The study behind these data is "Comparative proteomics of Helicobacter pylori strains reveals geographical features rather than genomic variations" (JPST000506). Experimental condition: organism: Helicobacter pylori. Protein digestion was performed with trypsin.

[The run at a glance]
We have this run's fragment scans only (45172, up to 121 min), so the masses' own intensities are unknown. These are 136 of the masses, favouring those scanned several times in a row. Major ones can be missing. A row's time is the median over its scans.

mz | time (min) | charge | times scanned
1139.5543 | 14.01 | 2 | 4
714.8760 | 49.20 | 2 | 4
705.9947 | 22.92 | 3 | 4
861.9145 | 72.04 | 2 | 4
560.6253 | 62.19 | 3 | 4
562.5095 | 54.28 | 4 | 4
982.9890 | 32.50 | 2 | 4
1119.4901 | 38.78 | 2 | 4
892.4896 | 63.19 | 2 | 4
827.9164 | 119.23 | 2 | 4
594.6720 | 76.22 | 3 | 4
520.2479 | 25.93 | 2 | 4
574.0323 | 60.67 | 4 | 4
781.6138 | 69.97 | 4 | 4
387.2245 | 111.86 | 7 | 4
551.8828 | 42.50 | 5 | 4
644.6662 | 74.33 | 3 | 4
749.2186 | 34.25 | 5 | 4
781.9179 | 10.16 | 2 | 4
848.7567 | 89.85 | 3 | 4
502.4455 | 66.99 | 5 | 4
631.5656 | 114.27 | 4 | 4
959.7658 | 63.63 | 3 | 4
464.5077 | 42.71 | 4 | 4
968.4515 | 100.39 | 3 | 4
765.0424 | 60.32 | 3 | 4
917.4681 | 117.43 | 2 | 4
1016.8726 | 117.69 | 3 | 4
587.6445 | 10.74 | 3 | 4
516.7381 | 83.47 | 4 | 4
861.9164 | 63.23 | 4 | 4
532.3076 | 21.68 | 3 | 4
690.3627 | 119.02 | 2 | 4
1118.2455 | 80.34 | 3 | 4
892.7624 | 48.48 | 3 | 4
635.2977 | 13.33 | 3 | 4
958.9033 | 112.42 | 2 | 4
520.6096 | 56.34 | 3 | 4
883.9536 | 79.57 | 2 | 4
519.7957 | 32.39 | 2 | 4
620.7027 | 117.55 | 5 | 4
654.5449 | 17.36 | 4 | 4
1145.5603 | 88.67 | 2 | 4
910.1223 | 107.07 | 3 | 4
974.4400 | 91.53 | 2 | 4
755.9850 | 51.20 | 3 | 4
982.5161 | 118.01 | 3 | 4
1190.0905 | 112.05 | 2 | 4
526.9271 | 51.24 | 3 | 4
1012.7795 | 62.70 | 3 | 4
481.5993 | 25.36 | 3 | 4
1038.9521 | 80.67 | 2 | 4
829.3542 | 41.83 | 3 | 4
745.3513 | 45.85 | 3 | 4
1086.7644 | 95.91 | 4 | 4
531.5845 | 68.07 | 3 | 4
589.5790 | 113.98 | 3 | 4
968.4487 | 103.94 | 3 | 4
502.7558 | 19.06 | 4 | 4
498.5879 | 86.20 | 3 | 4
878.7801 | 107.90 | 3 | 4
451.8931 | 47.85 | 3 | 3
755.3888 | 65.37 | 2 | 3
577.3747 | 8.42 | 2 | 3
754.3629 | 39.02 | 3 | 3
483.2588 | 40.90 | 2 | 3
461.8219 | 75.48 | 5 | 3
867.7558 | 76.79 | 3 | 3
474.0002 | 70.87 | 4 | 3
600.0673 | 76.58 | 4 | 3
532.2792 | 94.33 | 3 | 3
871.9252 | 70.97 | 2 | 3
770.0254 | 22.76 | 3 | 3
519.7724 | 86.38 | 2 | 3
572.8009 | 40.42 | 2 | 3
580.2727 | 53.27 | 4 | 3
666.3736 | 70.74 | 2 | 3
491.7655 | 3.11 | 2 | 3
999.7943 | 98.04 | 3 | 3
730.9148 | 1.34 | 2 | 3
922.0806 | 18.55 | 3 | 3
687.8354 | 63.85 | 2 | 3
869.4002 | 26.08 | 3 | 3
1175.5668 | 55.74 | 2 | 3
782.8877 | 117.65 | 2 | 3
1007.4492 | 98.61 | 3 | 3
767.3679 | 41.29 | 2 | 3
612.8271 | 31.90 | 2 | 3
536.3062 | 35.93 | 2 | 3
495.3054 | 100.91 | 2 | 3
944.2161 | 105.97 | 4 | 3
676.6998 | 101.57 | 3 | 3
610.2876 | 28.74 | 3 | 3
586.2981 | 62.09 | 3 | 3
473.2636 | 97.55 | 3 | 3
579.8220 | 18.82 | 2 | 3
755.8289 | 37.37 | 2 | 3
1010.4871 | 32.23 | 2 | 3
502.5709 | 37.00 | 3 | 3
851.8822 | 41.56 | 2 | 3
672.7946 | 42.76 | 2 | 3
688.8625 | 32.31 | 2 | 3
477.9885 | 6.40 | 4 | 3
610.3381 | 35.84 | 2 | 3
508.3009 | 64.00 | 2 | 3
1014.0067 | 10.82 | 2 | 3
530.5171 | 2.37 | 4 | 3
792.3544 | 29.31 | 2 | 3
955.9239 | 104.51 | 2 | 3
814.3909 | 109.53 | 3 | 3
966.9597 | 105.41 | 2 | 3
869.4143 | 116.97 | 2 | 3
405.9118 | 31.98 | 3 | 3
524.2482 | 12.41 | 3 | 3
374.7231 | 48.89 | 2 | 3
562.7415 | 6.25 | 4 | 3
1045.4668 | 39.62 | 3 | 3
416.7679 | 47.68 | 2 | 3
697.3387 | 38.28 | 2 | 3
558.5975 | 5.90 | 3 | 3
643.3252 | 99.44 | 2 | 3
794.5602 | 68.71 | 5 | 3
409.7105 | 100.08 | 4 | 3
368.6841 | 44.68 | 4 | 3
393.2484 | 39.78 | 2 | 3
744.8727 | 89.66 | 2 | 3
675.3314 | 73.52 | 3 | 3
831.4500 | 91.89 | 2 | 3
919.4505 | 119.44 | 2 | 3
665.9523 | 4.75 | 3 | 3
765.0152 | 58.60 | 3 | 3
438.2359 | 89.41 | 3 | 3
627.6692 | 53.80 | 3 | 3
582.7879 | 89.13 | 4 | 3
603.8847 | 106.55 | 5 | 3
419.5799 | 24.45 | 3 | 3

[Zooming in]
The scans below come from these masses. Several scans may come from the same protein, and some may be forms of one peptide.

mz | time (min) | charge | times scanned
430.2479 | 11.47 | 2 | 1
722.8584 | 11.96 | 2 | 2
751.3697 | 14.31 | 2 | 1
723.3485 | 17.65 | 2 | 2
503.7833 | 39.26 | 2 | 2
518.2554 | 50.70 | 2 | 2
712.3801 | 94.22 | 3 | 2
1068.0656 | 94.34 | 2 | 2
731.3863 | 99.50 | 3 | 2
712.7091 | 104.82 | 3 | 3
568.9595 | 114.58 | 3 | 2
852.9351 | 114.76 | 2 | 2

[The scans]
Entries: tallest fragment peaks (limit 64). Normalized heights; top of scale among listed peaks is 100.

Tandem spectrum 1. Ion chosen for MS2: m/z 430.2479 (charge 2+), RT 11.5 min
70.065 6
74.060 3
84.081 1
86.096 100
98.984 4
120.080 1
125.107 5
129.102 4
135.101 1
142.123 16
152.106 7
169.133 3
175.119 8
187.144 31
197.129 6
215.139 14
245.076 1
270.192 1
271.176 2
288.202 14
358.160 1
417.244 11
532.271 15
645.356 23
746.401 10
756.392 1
Marked peaks:
m/z 175.119: y1
m/z 288.202: y2
m/z 417.244: y3
m/z 532.271: y4
m/z 645.356: y5
m/z 746.401: y6
m/z 215.139: b2
m/z 270.192: y2-H2O
m/z 271.176: y2-NH3
m/z 197.129: b2-H2O
m/z 187.144: a2
m/z 245.076: internal DE
m/z 358.160: internal LDE
m/z 74.060: Imm-T
m/z 86.096: Imm-L/I
Call: LTLDEIR - 0.99
Source protein: Glutamine synthetase (glnA, P94845)

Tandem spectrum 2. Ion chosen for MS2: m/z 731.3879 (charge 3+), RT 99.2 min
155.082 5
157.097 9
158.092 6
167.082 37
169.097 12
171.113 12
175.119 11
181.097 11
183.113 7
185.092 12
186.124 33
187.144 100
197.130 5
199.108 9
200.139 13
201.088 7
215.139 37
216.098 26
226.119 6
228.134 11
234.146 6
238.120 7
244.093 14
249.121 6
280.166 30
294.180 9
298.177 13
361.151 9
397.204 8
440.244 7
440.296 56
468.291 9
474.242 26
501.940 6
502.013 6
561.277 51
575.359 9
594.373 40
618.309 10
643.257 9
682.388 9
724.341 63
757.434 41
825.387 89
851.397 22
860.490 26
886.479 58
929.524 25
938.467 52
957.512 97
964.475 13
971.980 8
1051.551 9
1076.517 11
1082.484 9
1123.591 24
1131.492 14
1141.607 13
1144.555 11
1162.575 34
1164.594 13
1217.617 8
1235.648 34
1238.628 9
Marked peaks:
m/z 175.119: y1
m/z 474.242: y4
m/z 561.277: y5
m/z 724.341: y6
m/z 825.387: y7
m/z 938.467: y8
m/z 1051.551: y9
m/z 1235.648: y11
m/z 440.296: b3
m/z 594.373: b5
m/z 757.434: b6
m/z 886.479: b7
m/z 957.512: b8
m/z 1141.607: b10
m/z 158.092: y1-NH3
m/z 1217.617: y11-H2O
m/z 1123.591: b10-H2O
m/z 929.524: a8
m/z 155.082: internal PG
m/z 157.097: internal PS-CO
m/z 167.082: internal PS-H2O
m/z 169.097: internal AP
m/z 185.092: internal PS
m/z 187.144: internal LT-CO
m/z 197.130: internal LT-H2O
m/z 201.088: internal EA
m/z 215.139: internal LT
m/z 280.166: internal PSI-H2O
m/z 298.177: internal PSI
Call: [Carbamidomethyl]-RLIPGYEAPSILTYSANNR - 0.70
Source protein: Glutamine synthetase (glnA, P94845), if the peptide is right

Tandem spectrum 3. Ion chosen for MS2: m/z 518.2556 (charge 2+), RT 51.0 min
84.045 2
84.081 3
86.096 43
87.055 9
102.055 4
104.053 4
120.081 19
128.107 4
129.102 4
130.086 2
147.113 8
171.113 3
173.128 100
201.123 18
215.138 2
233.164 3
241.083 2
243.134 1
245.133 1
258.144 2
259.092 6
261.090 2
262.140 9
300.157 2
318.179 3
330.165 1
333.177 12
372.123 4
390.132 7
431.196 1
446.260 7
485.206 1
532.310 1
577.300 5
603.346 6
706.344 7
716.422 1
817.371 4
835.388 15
Marked peaks:
m/z 147.113: y1
m/z 262.140: y2
m/z 333.177: y3
m/z 446.260: y4
m/z 577.300: y5
m/z 706.344: y6
m/z 835.388: y7
m/z 201.123: b2
m/z 330.165: b3
m/z 129.102: y1-H2O
m/z 130.086: y1-NH3
m/z 817.371: y7-H2O
m/z 173.128: a2
m/z 215.138: internal LE-CO
m/z 241.083: internal EE-H2O
m/z 243.134: internal LE
m/z 245.133: internal ML
m/z 259.092: internal EE
m/z 261.090: internal EM
m/z 300.157: internal LAD
m/z 372.123: internal EEM-H2O
m/z 390.132: internal EEM
m/z 431.196: internal MLAD
m/z 84.045: Imm-E-H2O
m/z 84.081: Imm-K-NH3
m/z 86.096: Imm-L/I
m/z 102.055: Imm-E
m/z 104.053: Imm-M
Call: SLEEMLADK - 0.99
Source protein: Glutamine synthetase (glnA, P94845)

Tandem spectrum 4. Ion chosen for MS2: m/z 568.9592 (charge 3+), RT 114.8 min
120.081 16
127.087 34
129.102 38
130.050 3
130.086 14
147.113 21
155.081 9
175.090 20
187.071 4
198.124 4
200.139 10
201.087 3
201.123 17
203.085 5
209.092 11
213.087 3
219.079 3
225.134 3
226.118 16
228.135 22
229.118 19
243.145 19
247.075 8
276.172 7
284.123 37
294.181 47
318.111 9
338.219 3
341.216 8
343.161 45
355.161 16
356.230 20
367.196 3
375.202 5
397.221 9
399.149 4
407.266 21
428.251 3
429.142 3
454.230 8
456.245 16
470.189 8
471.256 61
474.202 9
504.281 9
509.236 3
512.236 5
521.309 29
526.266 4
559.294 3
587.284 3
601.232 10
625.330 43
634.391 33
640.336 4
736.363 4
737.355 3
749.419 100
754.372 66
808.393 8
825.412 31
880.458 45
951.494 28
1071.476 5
Marked peaks:
m/z 147.113: y1
m/z 294.181: y2
m/z 407.266: y3
m/z 521.309: y4
m/z 634.391: y5
m/z 749.419: y6
m/z 880.458: y7
m/z 951.494: y8
m/z 243.145: b2
m/z 356.230: b3
m/z 471.256: b4
m/z 625.330: b6
m/z 754.372: b7
m/z 825.412: b8
m/z 1071.476: b10
m/z 129.102: y1-H2O
m/z 130.086: y1-NH3
m/z 276.172: y2-H2O
m/z 504.281: y4-NH3
m/z 225.134: b2-H2O
m/z 226.118: b2-NH3
m/z 338.219: b3-H2O
m/z 454.230: b4-NH3
m/z 736.363: b7-H2O
m/z 127.087: internal PG-CO
m/z 155.081: internal PG
m/z 175.090: internal AM-CO
m/z 187.071: internal GE
m/z 200.139: internal IN-CO
m/z 201.087: internal EA
m/z 201.123: internal ID-CO
m/z 203.085: internal AM
m/z 213.087: internal DP
m/z 219.079: internal MD-CO
m/z 228.135: internal IN
m/z 229.118: internal ID
m/z 247.075: internal MD
m/z 284.123: internal PGE
m/z 318.111: internal AMD
m/z 341.216: internal INL
m/z 343.161: internal DIN
m/z 355.161: internal PGEA
m/z 375.202: internal NLF
m/z 399.149: internal DPGE
m/z 456.245: internal DINL
m/z 474.202: internal MDIN
m/z 601.232: internal PGEAMD
m/z 120.081: Imm-F
Call: NKIDPGEAMDINLFK - 0.99
Source protein: Glutamine synthetase (glnA, P94845)

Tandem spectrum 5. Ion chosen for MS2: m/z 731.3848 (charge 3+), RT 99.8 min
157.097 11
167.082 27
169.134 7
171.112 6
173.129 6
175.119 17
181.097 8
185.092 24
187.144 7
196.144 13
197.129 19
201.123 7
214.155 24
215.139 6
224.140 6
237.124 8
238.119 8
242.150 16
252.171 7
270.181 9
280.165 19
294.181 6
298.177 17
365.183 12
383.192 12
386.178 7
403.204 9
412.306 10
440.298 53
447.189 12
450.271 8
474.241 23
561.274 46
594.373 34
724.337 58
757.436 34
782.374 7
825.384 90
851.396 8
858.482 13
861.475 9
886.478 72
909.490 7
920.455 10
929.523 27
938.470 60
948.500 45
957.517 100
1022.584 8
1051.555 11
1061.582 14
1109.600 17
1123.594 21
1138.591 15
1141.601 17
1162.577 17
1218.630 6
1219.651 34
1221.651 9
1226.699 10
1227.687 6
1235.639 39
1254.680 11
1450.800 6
Marked peaks:
m/z 175.119: y1
m/z 403.204: y3
m/z 474.241: y4
m/z 561.274: y5
m/z 724.337: y6
m/z 825.384: y7
m/z 938.470: y8
m/z 1051.555: y9
m/z 1138.591: y10
m/z 1235.639: y11
m/z 440.298: b3
m/z 594.373: b5
m/z 757.436: b6
m/z 886.478: b7
m/z 957.517: b8
m/z 1141.601: b10
m/z 1254.680: b11
m/z 386.178: y3-NH3
m/z 920.455: y8-H2O
m/z 1123.594: b10-H2O
m/z 1450.800: b13-H2O
m/z 412.306: a3
m/z 858.482: a7
m/z 929.523: a8
m/z 157.097: internal PS-CO
m/z 167.082: internal PS-H2O
m/z 173.129: internal SI-CO
m/z 185.092: internal PS
m/z 187.144: internal LT-CO
m/z 197.129: internal LT-H2O
m/z 201.123: internal SI
m/z 215.139: internal LT
m/z 280.165: internal PSI-H2O
m/z 298.177: internal PSI
m/z 447.189: internal PGYE
Call: [Carbamidomethyl]-RLIPGYEAPSILTYSANNR - 0.65
Source protein: Glutamine synthetase (glnA, P94845), if the peptide is right

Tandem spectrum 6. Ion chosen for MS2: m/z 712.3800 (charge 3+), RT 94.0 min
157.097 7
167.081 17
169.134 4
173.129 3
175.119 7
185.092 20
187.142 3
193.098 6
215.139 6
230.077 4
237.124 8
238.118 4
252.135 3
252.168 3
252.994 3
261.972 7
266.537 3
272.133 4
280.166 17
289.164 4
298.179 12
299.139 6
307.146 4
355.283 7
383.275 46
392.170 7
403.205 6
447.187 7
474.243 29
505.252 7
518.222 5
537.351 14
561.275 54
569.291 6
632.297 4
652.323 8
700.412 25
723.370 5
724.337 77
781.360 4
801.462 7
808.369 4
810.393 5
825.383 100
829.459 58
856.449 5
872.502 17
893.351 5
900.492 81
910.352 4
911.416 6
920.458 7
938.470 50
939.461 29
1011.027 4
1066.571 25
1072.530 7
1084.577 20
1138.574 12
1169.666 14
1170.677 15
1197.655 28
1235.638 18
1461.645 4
Marked peaks:
m/z 175.119: y1
m/z 289.164: y2
m/z 403.205: y3
m/z 474.243: y4
m/z 561.275: y5
m/z 724.337: y6
m/z 825.383: y7
m/z 938.470: y8
m/z 1138.574: y10
m/z 1235.638: y11
m/z 383.275: b3
m/z 537.351: b5
m/z 700.412: b6
m/z 829.459: b7
m/z 900.492: b8
m/z 1084.577: b10
m/z 1197.655: b11
m/z 272.133: y2-NH3
m/z 920.458: y8-H2O
m/z 1066.571: b10-H2O
m/z 355.283: a3
m/z 801.462: a7
m/z 872.502: a8
m/z 1169.666: a11
m/z 157.097: internal PS-CO
m/z 167.081: internal PS-H2O
m/z 185.092: internal PS
m/z 187.142: internal LT-CO
m/z 215.139: internal LT
m/z 280.166: internal PSI-H2O
m/z 298.179: internal PSI
m/z 447.187: internal PGYE
m/z 518.222: internal PGYEA
m/z 1170.677: a11 isotope
Call: RLIPGYEAPSILTYSANNR - 0.99
Source protein: Glutamine synthetase (glnA, P94845)

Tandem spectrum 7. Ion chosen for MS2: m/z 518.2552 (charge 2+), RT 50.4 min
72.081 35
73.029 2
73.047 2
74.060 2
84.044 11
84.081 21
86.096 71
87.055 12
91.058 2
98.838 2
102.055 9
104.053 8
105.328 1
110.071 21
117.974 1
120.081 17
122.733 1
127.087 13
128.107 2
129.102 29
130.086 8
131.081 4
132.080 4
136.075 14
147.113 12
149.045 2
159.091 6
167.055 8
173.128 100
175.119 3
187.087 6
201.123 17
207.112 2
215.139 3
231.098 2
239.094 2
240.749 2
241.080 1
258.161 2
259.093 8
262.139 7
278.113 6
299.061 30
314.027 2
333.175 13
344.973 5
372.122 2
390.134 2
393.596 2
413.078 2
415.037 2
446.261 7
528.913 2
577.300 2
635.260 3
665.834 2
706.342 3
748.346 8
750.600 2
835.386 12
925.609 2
The same precursor as scan 3. Recurring here: scan 3's b2, y1, y2, y3, y4, y5, y6 and y7.
Marked peaks:
m/z 147.113: y1
m/z 262.139: y2
m/z 333.175: y3
m/z 446.261: y4
m/z 577.300: y5
m/z 706.342: y6
m/z 835.386: y7
m/z 201.123: b2
m/z 129.102: y1-H2O
m/z 130.086: y1-NH3
m/z 173.128: a2
m/z 231.098: internal EE-CO
m/z 241.080: internal EE-H2O
m/z 259.093: internal EE
m/z 372.122: internal EEM-H2O
m/z 390.134: internal EEM
m/z 84.044: Imm-E-H2O
m/z 84.081: Imm-K-NH3
m/z 86.096: Imm-L/I
m/z 102.055: Imm-E
m/z 104.053: Imm-M
Call: SLEEMLADK - 0.99
Source protein: Glutamine synthetase (glnA, P94845)

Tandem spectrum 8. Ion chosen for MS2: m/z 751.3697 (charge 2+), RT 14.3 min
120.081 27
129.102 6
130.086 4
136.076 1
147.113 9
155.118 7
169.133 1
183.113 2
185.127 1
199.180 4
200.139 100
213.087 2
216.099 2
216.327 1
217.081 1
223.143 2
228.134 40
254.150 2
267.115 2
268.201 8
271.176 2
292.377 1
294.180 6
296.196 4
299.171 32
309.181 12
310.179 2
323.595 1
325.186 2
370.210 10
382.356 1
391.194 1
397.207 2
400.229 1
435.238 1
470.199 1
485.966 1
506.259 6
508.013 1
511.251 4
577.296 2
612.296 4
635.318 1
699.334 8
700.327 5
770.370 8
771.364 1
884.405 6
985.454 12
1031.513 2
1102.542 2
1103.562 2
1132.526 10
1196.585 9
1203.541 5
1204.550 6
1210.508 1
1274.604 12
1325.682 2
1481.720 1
Marked peaks:
m/z 147.113: y1
m/z 310.179: y2
m/z 397.207: y3
m/z 511.251: y4
m/z 612.296: y5
m/z 699.334: y6
m/z 770.370: y7
m/z 884.405: y8
m/z 985.454: y9
m/z 1132.526: y10
m/z 1203.541: y11
m/z 1274.604: y12
m/z 228.134: b2
m/z 299.171: b3
m/z 370.210: b4
m/z 129.102: y1-H2O
m/z 130.086: y1-NH3
m/z 200.139: a2
m/z 271.176: a3
m/z 185.127: internal LA
m/z 216.099: internal TN
m/z 391.194: internal AAFT
m/z 120.081: Imm-F
m/z 136.076: Imm-Y
m/z 1204.550: y11 isotope
Call: [Carbamidomethyl]-GLAAFTNASTNSYK - 0.70
Source protein: Glutamine synthetase (glnA, P94845), if the peptide is right

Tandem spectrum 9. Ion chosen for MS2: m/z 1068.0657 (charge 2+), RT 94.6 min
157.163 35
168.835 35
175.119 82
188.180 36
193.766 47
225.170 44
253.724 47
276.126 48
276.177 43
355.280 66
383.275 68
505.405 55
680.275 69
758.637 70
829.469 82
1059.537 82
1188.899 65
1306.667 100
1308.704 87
Same neutral mass as scan 6, in a different charge state. Shared peaks include that scan's b3, b7 and y1.
Marked peaks:
m/z 175.119: y1
m/z 1306.667: y12
m/z 383.275: b3
m/z 829.469: b7
m/z 355.280: a3
m/z 1059.537: prec-NH3++
Call: RLIPGYEAPSILTYSANNR - 0.60
Source protein: Glutamine synthetase (glnA, P94845), if the peptide is right

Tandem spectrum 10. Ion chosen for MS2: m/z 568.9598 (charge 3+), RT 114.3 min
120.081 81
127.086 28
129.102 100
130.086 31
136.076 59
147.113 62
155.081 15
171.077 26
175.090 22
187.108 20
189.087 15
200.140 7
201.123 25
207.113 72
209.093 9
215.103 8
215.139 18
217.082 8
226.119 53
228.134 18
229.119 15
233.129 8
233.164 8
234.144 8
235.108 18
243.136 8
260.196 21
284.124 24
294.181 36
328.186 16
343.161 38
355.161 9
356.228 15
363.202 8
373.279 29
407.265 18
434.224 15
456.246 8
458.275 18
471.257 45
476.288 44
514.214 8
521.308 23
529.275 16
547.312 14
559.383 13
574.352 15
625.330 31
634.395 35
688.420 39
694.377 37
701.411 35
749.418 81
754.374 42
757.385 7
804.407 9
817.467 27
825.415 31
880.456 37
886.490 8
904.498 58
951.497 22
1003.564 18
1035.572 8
The same precursor as scan 4. Recurring here: that scan's y1, y2, y3, y4, y5, y6, y7 and y8.
Marked peaks:
m/z 147.113: y1
m/z 294.181: y2
m/z 407.265: y3
m/z 521.308: y4
m/z 634.395: y5
m/z 749.418: y6
m/z 880.456: y7
m/z 951.497: y8
m/z 356.228: b3
m/z 471.257: b4
m/z 625.330: b6
m/z 754.374: b7
m/z 825.415: b8
m/z 129.102: y1-H2O
m/z 130.086: y1-NH3
m/z 226.119: b2-NH3
m/z 284.124: internal PGE
m/z 343.161: internal DIN
m/z 355.161: internal PGEA
m/z 456.246: internal DINL
m/z 120.081: Imm-F
Call: NKIDPGEAMDINLFK - 0.99
Source protein: Glutamine synthetase (glnA, P94845)
Another precursor seems to contribute: SFKLPQVSEESVLLK (3+), giving b2 235.108, y2 260.196, b3 363.202, y3 373.279, b4 476.288, y5 559.383, y6 688.420, y7 817.467, y8 904.498, y9 1003.564

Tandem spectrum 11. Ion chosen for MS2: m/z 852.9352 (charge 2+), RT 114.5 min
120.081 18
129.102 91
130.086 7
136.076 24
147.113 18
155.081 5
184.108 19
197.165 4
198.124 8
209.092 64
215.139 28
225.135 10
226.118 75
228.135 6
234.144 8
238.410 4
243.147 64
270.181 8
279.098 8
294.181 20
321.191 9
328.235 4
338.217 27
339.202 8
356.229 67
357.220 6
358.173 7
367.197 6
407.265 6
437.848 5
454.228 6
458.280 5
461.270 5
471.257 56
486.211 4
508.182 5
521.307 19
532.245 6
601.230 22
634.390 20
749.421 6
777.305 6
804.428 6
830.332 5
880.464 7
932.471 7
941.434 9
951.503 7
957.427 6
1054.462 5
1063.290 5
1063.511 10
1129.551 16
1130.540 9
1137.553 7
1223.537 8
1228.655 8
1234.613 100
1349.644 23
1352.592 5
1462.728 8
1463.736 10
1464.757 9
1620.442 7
Same neutral mass as scan 4, at another charge and at about the same time. The peaks in common include that scan's y1, y2, y3, y4, y5, y6, y7 and y8.
Marked peaks:
m/z 147.113: y1
m/z 294.181: y2
m/z 407.265: y3
m/z 521.307: y4
m/z 634.390: y5
m/z 749.421: y6
m/z 880.464: y7
m/z 951.503: y8
m/z 1137.553: y10
m/z 1234.613: y11
m/z 1349.644: y12
m/z 1462.728: y13
m/z 243.147: b2
m/z 356.229: b3
m/z 471.257: b4
m/z 129.102: y1-H2O
m/z 130.086: y1-NH3
m/z 1063.511: y9-NH3
m/z 225.135: b2-H2O
m/z 226.118: b2-NH3
m/z 338.217: b3-H2O
m/z 339.202: b3-NH3
m/z 454.228: b4-NH3
m/z 1054.462: b10-NH3
m/z 328.235: a3
m/z 155.081: internal PG
m/z 228.135: internal IN
m/z 601.230: internal PGEAMD
m/z 120.081: Imm-F
m/z 1463.736: y13 isotope
Call: NKIDPGEAMDINLFK - 0.99
Source protein: Glutamine synthetase (glnA, P94845)

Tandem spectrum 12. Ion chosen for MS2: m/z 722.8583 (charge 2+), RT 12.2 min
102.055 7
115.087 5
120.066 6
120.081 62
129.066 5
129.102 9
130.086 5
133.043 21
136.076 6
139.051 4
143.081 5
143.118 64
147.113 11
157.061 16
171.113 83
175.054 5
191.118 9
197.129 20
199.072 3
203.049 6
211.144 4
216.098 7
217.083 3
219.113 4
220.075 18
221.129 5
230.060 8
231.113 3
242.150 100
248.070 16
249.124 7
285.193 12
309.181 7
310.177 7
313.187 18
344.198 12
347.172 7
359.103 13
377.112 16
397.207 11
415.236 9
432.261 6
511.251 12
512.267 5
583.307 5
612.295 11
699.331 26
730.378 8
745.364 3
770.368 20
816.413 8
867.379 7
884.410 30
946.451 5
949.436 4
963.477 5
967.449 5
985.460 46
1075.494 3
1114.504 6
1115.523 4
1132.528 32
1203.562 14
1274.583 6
Marked peaks:
m/z 147.113: y1
m/z 310.177: y2
m/z 397.207: y3
m/z 511.251: y4
m/z 612.295: y5
m/z 699.331: y6
m/z 770.368: y7
m/z 884.410: y8
m/z 985.460: y9
m/z 1132.528: y10
m/z 1203.562: y11
m/z 171.113: b2
m/z 242.150: b3
m/z 313.187: b4
m/z 129.102: y1-H2O
m/z 130.086: y1-NH3
m/z 867.379: y8-NH3
m/z 967.449: y9-H2O
m/z 143.118: a2
m/z 285.193: a4
m/z 115.087: internal AA-CO
m/z 143.081: internal AA
m/z 191.118: internal AF-CO
m/z 216.098: internal TN
m/z 219.113: internal AF
m/z 221.129: internal FT-CO
m/z 231.113: internal FT-H2O
m/z 249.124: internal FT
m/z 120.081: Imm-F
m/z 136.076: Imm-Y
Call: GLAAFTNASTNSYK - 0.99
Source protein: Glutamine synthetase (glnA, P94845)

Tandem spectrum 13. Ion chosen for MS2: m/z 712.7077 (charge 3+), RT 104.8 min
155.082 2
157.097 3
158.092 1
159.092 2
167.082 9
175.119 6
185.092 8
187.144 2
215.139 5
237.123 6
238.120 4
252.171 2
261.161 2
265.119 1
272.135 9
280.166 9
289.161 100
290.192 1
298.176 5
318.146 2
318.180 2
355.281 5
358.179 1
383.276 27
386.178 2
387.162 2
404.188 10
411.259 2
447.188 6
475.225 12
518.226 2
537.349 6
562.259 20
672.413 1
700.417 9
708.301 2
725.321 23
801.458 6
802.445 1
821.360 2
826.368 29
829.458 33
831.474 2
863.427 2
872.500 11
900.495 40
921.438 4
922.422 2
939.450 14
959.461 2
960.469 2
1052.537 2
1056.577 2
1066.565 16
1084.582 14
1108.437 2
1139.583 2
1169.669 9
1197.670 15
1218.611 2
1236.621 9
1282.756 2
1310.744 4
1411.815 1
Relative to scan 6, this peptide measures about 0.98 Da heavier. The peaks in common include scan 6's b5, b6, b7, b8, b10, b11, y1 and y2. Moved by the same mass: that scan's y3 to 404.188, y4 to 475.225, y5 to 562.259, y6 to 725.321, y7 to 826.368.
Marked peaks:
m/z 175.119: y1
m/z 289.161: y2
m/z 404.188: y3
m/z 475.225: y4
m/z 238.120: y4++
m/z 562.259: y5
m/z 725.321: y6
m/z 826.368: y7
m/z 939.450: y8
m/z 1052.537: y9
m/z 1236.621: y11
m/z 383.276: b3
m/z 537.349: b5
m/z 700.417: b6
m/z 829.458: b7
m/z 900.495: b8
m/z 1084.582: b10
m/z 1197.670: b11
m/z 1310.744: b12
m/z 158.092: y1-NH3
m/z 272.135: y2-NH3
m/z 386.178: y3-H2O
m/z 387.162: y3-NH3
m/z 708.301: y6-NH3
m/z 921.438: y8-H2O
m/z 922.422: y8-NH3
m/z 1218.611: y11-H2O
m/z 1066.565: b10-H2O
m/z 355.281: a3
m/z 801.458: a7
m/z 872.500: a8
m/z 1056.577: a10
m/z 1169.669: a11
m/z 1282.756: a12
m/z 155.082: internal PG
m/z 157.097: internal PS-CO
m/z 167.082: internal PS-H2O
m/z 185.092: internal PS
m/z 187.144: internal LT-CO
m/z 215.139: internal LT
m/z 237.123: internal TY-CO
m/z 265.119: internal TY
m/z 280.166: internal PSI-H2O
m/z 298.176: internal PSI
m/z 318.146: internal PGY
m/z 411.259: internal PSIL
m/z 447.188: internal PGYE
m/z 518.226: internal PGYEA
Call: RLIPGYEAPSILTYSAN[Deamidated]NR - 0.99
Source protein: Glutamine synthetase (glnA, P94845)

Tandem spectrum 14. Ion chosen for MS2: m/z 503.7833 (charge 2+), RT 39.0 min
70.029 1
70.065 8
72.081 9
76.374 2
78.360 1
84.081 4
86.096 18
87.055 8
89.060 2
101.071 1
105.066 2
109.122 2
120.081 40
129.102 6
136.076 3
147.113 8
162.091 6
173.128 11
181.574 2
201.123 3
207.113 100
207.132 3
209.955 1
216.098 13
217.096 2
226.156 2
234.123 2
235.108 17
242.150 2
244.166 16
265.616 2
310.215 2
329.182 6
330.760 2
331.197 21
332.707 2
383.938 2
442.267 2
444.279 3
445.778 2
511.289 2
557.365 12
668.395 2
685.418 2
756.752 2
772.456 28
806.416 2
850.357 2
Marked peaks:
m/z 147.113: y1
m/z 244.166: y2
m/z 331.197: y3
m/z 444.279: y4
m/z 557.365: y5
m/z 685.418: y6
m/z 772.456: y7
m/z 235.108: b2
m/z 129.102: y1-H2O
m/z 226.156: y2-H2O
m/z 668.395: y6-NH3
m/z 217.096: b2-H2O
m/z 207.113: a2
m/z 173.128: internal LS-CO
m/z 201.123: internal LS
m/z 216.098: internal SQ
m/z 242.150: internal QL
m/z 329.182: internal SQL
m/z 442.267: internal SQLL
m/z 70.065: Imm-P
m/z 84.081: Imm-K-NH3
m/z 86.096: Imm-L/I
m/z 101.071: Imm-Q
m/z 120.081: Imm-F
Call: SFSQLLSPK - 0.99
Source protein: Quinone-reactive Ni/Fe hydrogenase cytochrome subunit (hydC, A0A2A6SXR0)

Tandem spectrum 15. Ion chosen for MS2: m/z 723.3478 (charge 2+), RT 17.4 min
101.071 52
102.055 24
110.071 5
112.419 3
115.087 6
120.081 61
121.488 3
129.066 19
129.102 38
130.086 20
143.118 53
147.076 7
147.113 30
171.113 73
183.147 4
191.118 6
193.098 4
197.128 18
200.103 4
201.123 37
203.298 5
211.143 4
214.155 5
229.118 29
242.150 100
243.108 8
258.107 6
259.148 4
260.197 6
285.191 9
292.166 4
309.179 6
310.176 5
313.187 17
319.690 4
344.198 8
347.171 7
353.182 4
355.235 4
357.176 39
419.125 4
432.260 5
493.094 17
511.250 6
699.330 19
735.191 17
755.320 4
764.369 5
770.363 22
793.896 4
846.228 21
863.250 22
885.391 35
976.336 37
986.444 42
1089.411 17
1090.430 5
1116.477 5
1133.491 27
Compared with scan 12, this peptide measures about 0.98 Da heavier. The peaks in common include that scan's b2, b3, b4, y1, y2, y4, y6 and y7. Moved by the same mass: scan 12's y8 to 885.391, y9 to 986.444.
Marked peaks:
m/z 147.113: y1
m/z 310.176: y2
m/z 511.250: y4
m/z 699.330: y6
m/z 770.363: y7
m/z 885.391: y8
m/z 986.444: y9
m/z 171.113: b2
m/z 242.150: b3
m/z 313.187: b4
m/z 129.102: y1-H2O
m/z 130.086: y1-NH3
m/z 292.166: y2-H2O
m/z 1116.477: y10-NH3
m/z 143.118: a2
m/z 214.155: a3
m/z 285.191: a4
m/z 120.081: Imm-F
Call: GLAAFTN[Deamidated]ASTNSYK - 0.99
Source protein: Glutamine synthetase (glnA, P94845)

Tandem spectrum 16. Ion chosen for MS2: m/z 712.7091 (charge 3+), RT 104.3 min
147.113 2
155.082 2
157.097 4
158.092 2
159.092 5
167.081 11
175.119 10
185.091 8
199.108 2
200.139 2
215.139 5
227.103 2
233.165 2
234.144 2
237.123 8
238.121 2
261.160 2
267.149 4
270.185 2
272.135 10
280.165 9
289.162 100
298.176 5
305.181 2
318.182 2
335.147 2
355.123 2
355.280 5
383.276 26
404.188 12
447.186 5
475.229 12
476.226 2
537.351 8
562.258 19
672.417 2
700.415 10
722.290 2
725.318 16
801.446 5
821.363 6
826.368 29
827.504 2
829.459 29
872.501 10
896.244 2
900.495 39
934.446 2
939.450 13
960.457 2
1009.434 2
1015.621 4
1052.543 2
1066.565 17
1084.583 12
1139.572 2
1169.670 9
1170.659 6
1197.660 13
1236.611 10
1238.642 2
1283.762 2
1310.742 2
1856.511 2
Same precursor as scan 13. Recurring here: that scan's y4, y4++, y5, y6, y7, y8, y9 and y11.
Marked peaks:
m/z 175.119: y1
m/z 289.162: y2
m/z 404.188: y3
m/z 475.229: y4
m/z 238.121: y4++
m/z 562.258: y5
m/z 725.318: y6
m/z 826.368: y7
m/z 939.450: y8
m/z 1052.543: y9
m/z 1139.572: y10
m/z 1236.611: y11
m/z 383.276: b3
m/z 537.351: b5
m/z 700.415: b6
m/z 829.459: b7
m/z 900.495: b8
m/z 1084.583: b10
m/z 1197.660: b11
m/z 1310.742: b12
m/z 158.092: y1-NH3
m/z 272.135: y2-NH3
m/z 1066.565: b10-H2O
m/z 355.280: a3
m/z 672.417: a6
m/z 872.501: a8
m/z 1169.670: a11
m/z 155.082: internal PG
m/z 157.097: internal PS-CO
m/z 167.081: internal PS-H2O
m/z 185.091: internal PS
m/z 215.139: internal LT
m/z 280.165: internal PSI-H2O
m/z 298.176: internal PSI
m/z 447.186: internal PGYE
Call: RLIPGYEAPSILTYSAN[Deamidated]NR - 0.99
Source protein: Glutamine synthetase (glnA, P94845)

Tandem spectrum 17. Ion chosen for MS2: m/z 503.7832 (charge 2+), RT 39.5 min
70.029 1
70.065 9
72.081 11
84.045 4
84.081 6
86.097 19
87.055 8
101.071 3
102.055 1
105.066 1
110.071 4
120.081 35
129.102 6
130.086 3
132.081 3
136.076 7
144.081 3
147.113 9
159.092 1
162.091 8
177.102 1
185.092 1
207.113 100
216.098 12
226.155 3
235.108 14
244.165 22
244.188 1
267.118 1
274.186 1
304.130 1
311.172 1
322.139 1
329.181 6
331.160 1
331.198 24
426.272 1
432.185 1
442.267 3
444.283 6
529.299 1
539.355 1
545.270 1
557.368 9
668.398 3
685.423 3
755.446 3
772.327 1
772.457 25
The same precursor as scan 14. The peaks in common include scan 14's b2, y1, y2, y3, y4, y5, y6 and y7.
Marked peaks:
m/z 147.113: y1
m/z 244.165: y2
m/z 331.198: y3
m/z 444.283: y4
m/z 557.368: y5
m/z 685.423: y6
m/z 772.457: y7
m/z 235.108: b2
m/z 322.139: b3
m/z 129.102: y1-H2O
m/z 130.086: y1-NH3
m/z 226.155: y2-H2O
m/z 426.272: y4-H2O
m/z 539.355: y5-H2O
m/z 668.398: y6-NH3
m/z 304.130: b3-H2O
m/z 432.185: b4-H2O
m/z 545.270: b5-H2O
m/z 207.113: a2
m/z 185.092: internal SP
m/z 216.098: internal SQ
m/z 311.172: internal SQL-H2O
m/z 329.181: internal SQL
m/z 442.267: internal SQLL
m/z 70.065: Imm-P
m/z 84.045: Imm-Q-NH3
m/z 84.081: Imm-K-NH3
m/z 86.097: Imm-L/I
m/z 101.071: Imm-Q
m/z 120.081: Imm-F
Call: SFSQLLSPK - 0.99
Source protein: Quinone-reactive Ni/Fe hydrogenase cytochrome subunit (hydC, A0A2A6SXR0)

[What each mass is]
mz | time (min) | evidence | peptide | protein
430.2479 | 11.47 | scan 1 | LTLDEIR | glnA
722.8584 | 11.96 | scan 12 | GLAAFTNASTNSYK | glnA
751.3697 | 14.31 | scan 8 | [Carbamidomethyl]-GLAAFTNASTNSYK (uncertain) | glnA, if the peptide is right
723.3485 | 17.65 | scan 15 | GLAAFTN[Deamidated]ASTNSYK | glnA
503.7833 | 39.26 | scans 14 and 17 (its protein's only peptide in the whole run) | SFSQLLSPK | hydC (rests on one peptide)
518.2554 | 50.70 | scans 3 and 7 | SLEEMLADK | glnA
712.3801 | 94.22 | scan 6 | RLIPGYEAPSILTYSANNR | glnA
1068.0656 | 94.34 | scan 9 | RLIPGYEAPSILTYSANNR (uncertain) | glnA, if the peptide is right
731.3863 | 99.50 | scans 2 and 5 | [Carbamidomethyl]-RLIPGYEAPSILTYSANNR (uncertain) | glnA, if the peptide is right
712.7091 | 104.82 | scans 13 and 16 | RLIPGYEAPSILTYSAN[Deamidated]NR | glnA
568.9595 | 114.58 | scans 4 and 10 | NKIDPGEAMDINLFK | glnA
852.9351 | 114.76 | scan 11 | NKIDPGEAMDINLFK | glnA

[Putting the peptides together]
- Scans 1, 3, 4, 6, 7, 10, 11, 12, 13, 15 and 16: 5 peptides of Glutamine synthetase (glnA, P94845). These scans cover residues 317-349, 394-415 and 429-437 of its 481 residues. Scans 2, 5, 8 and 9 may belong here too.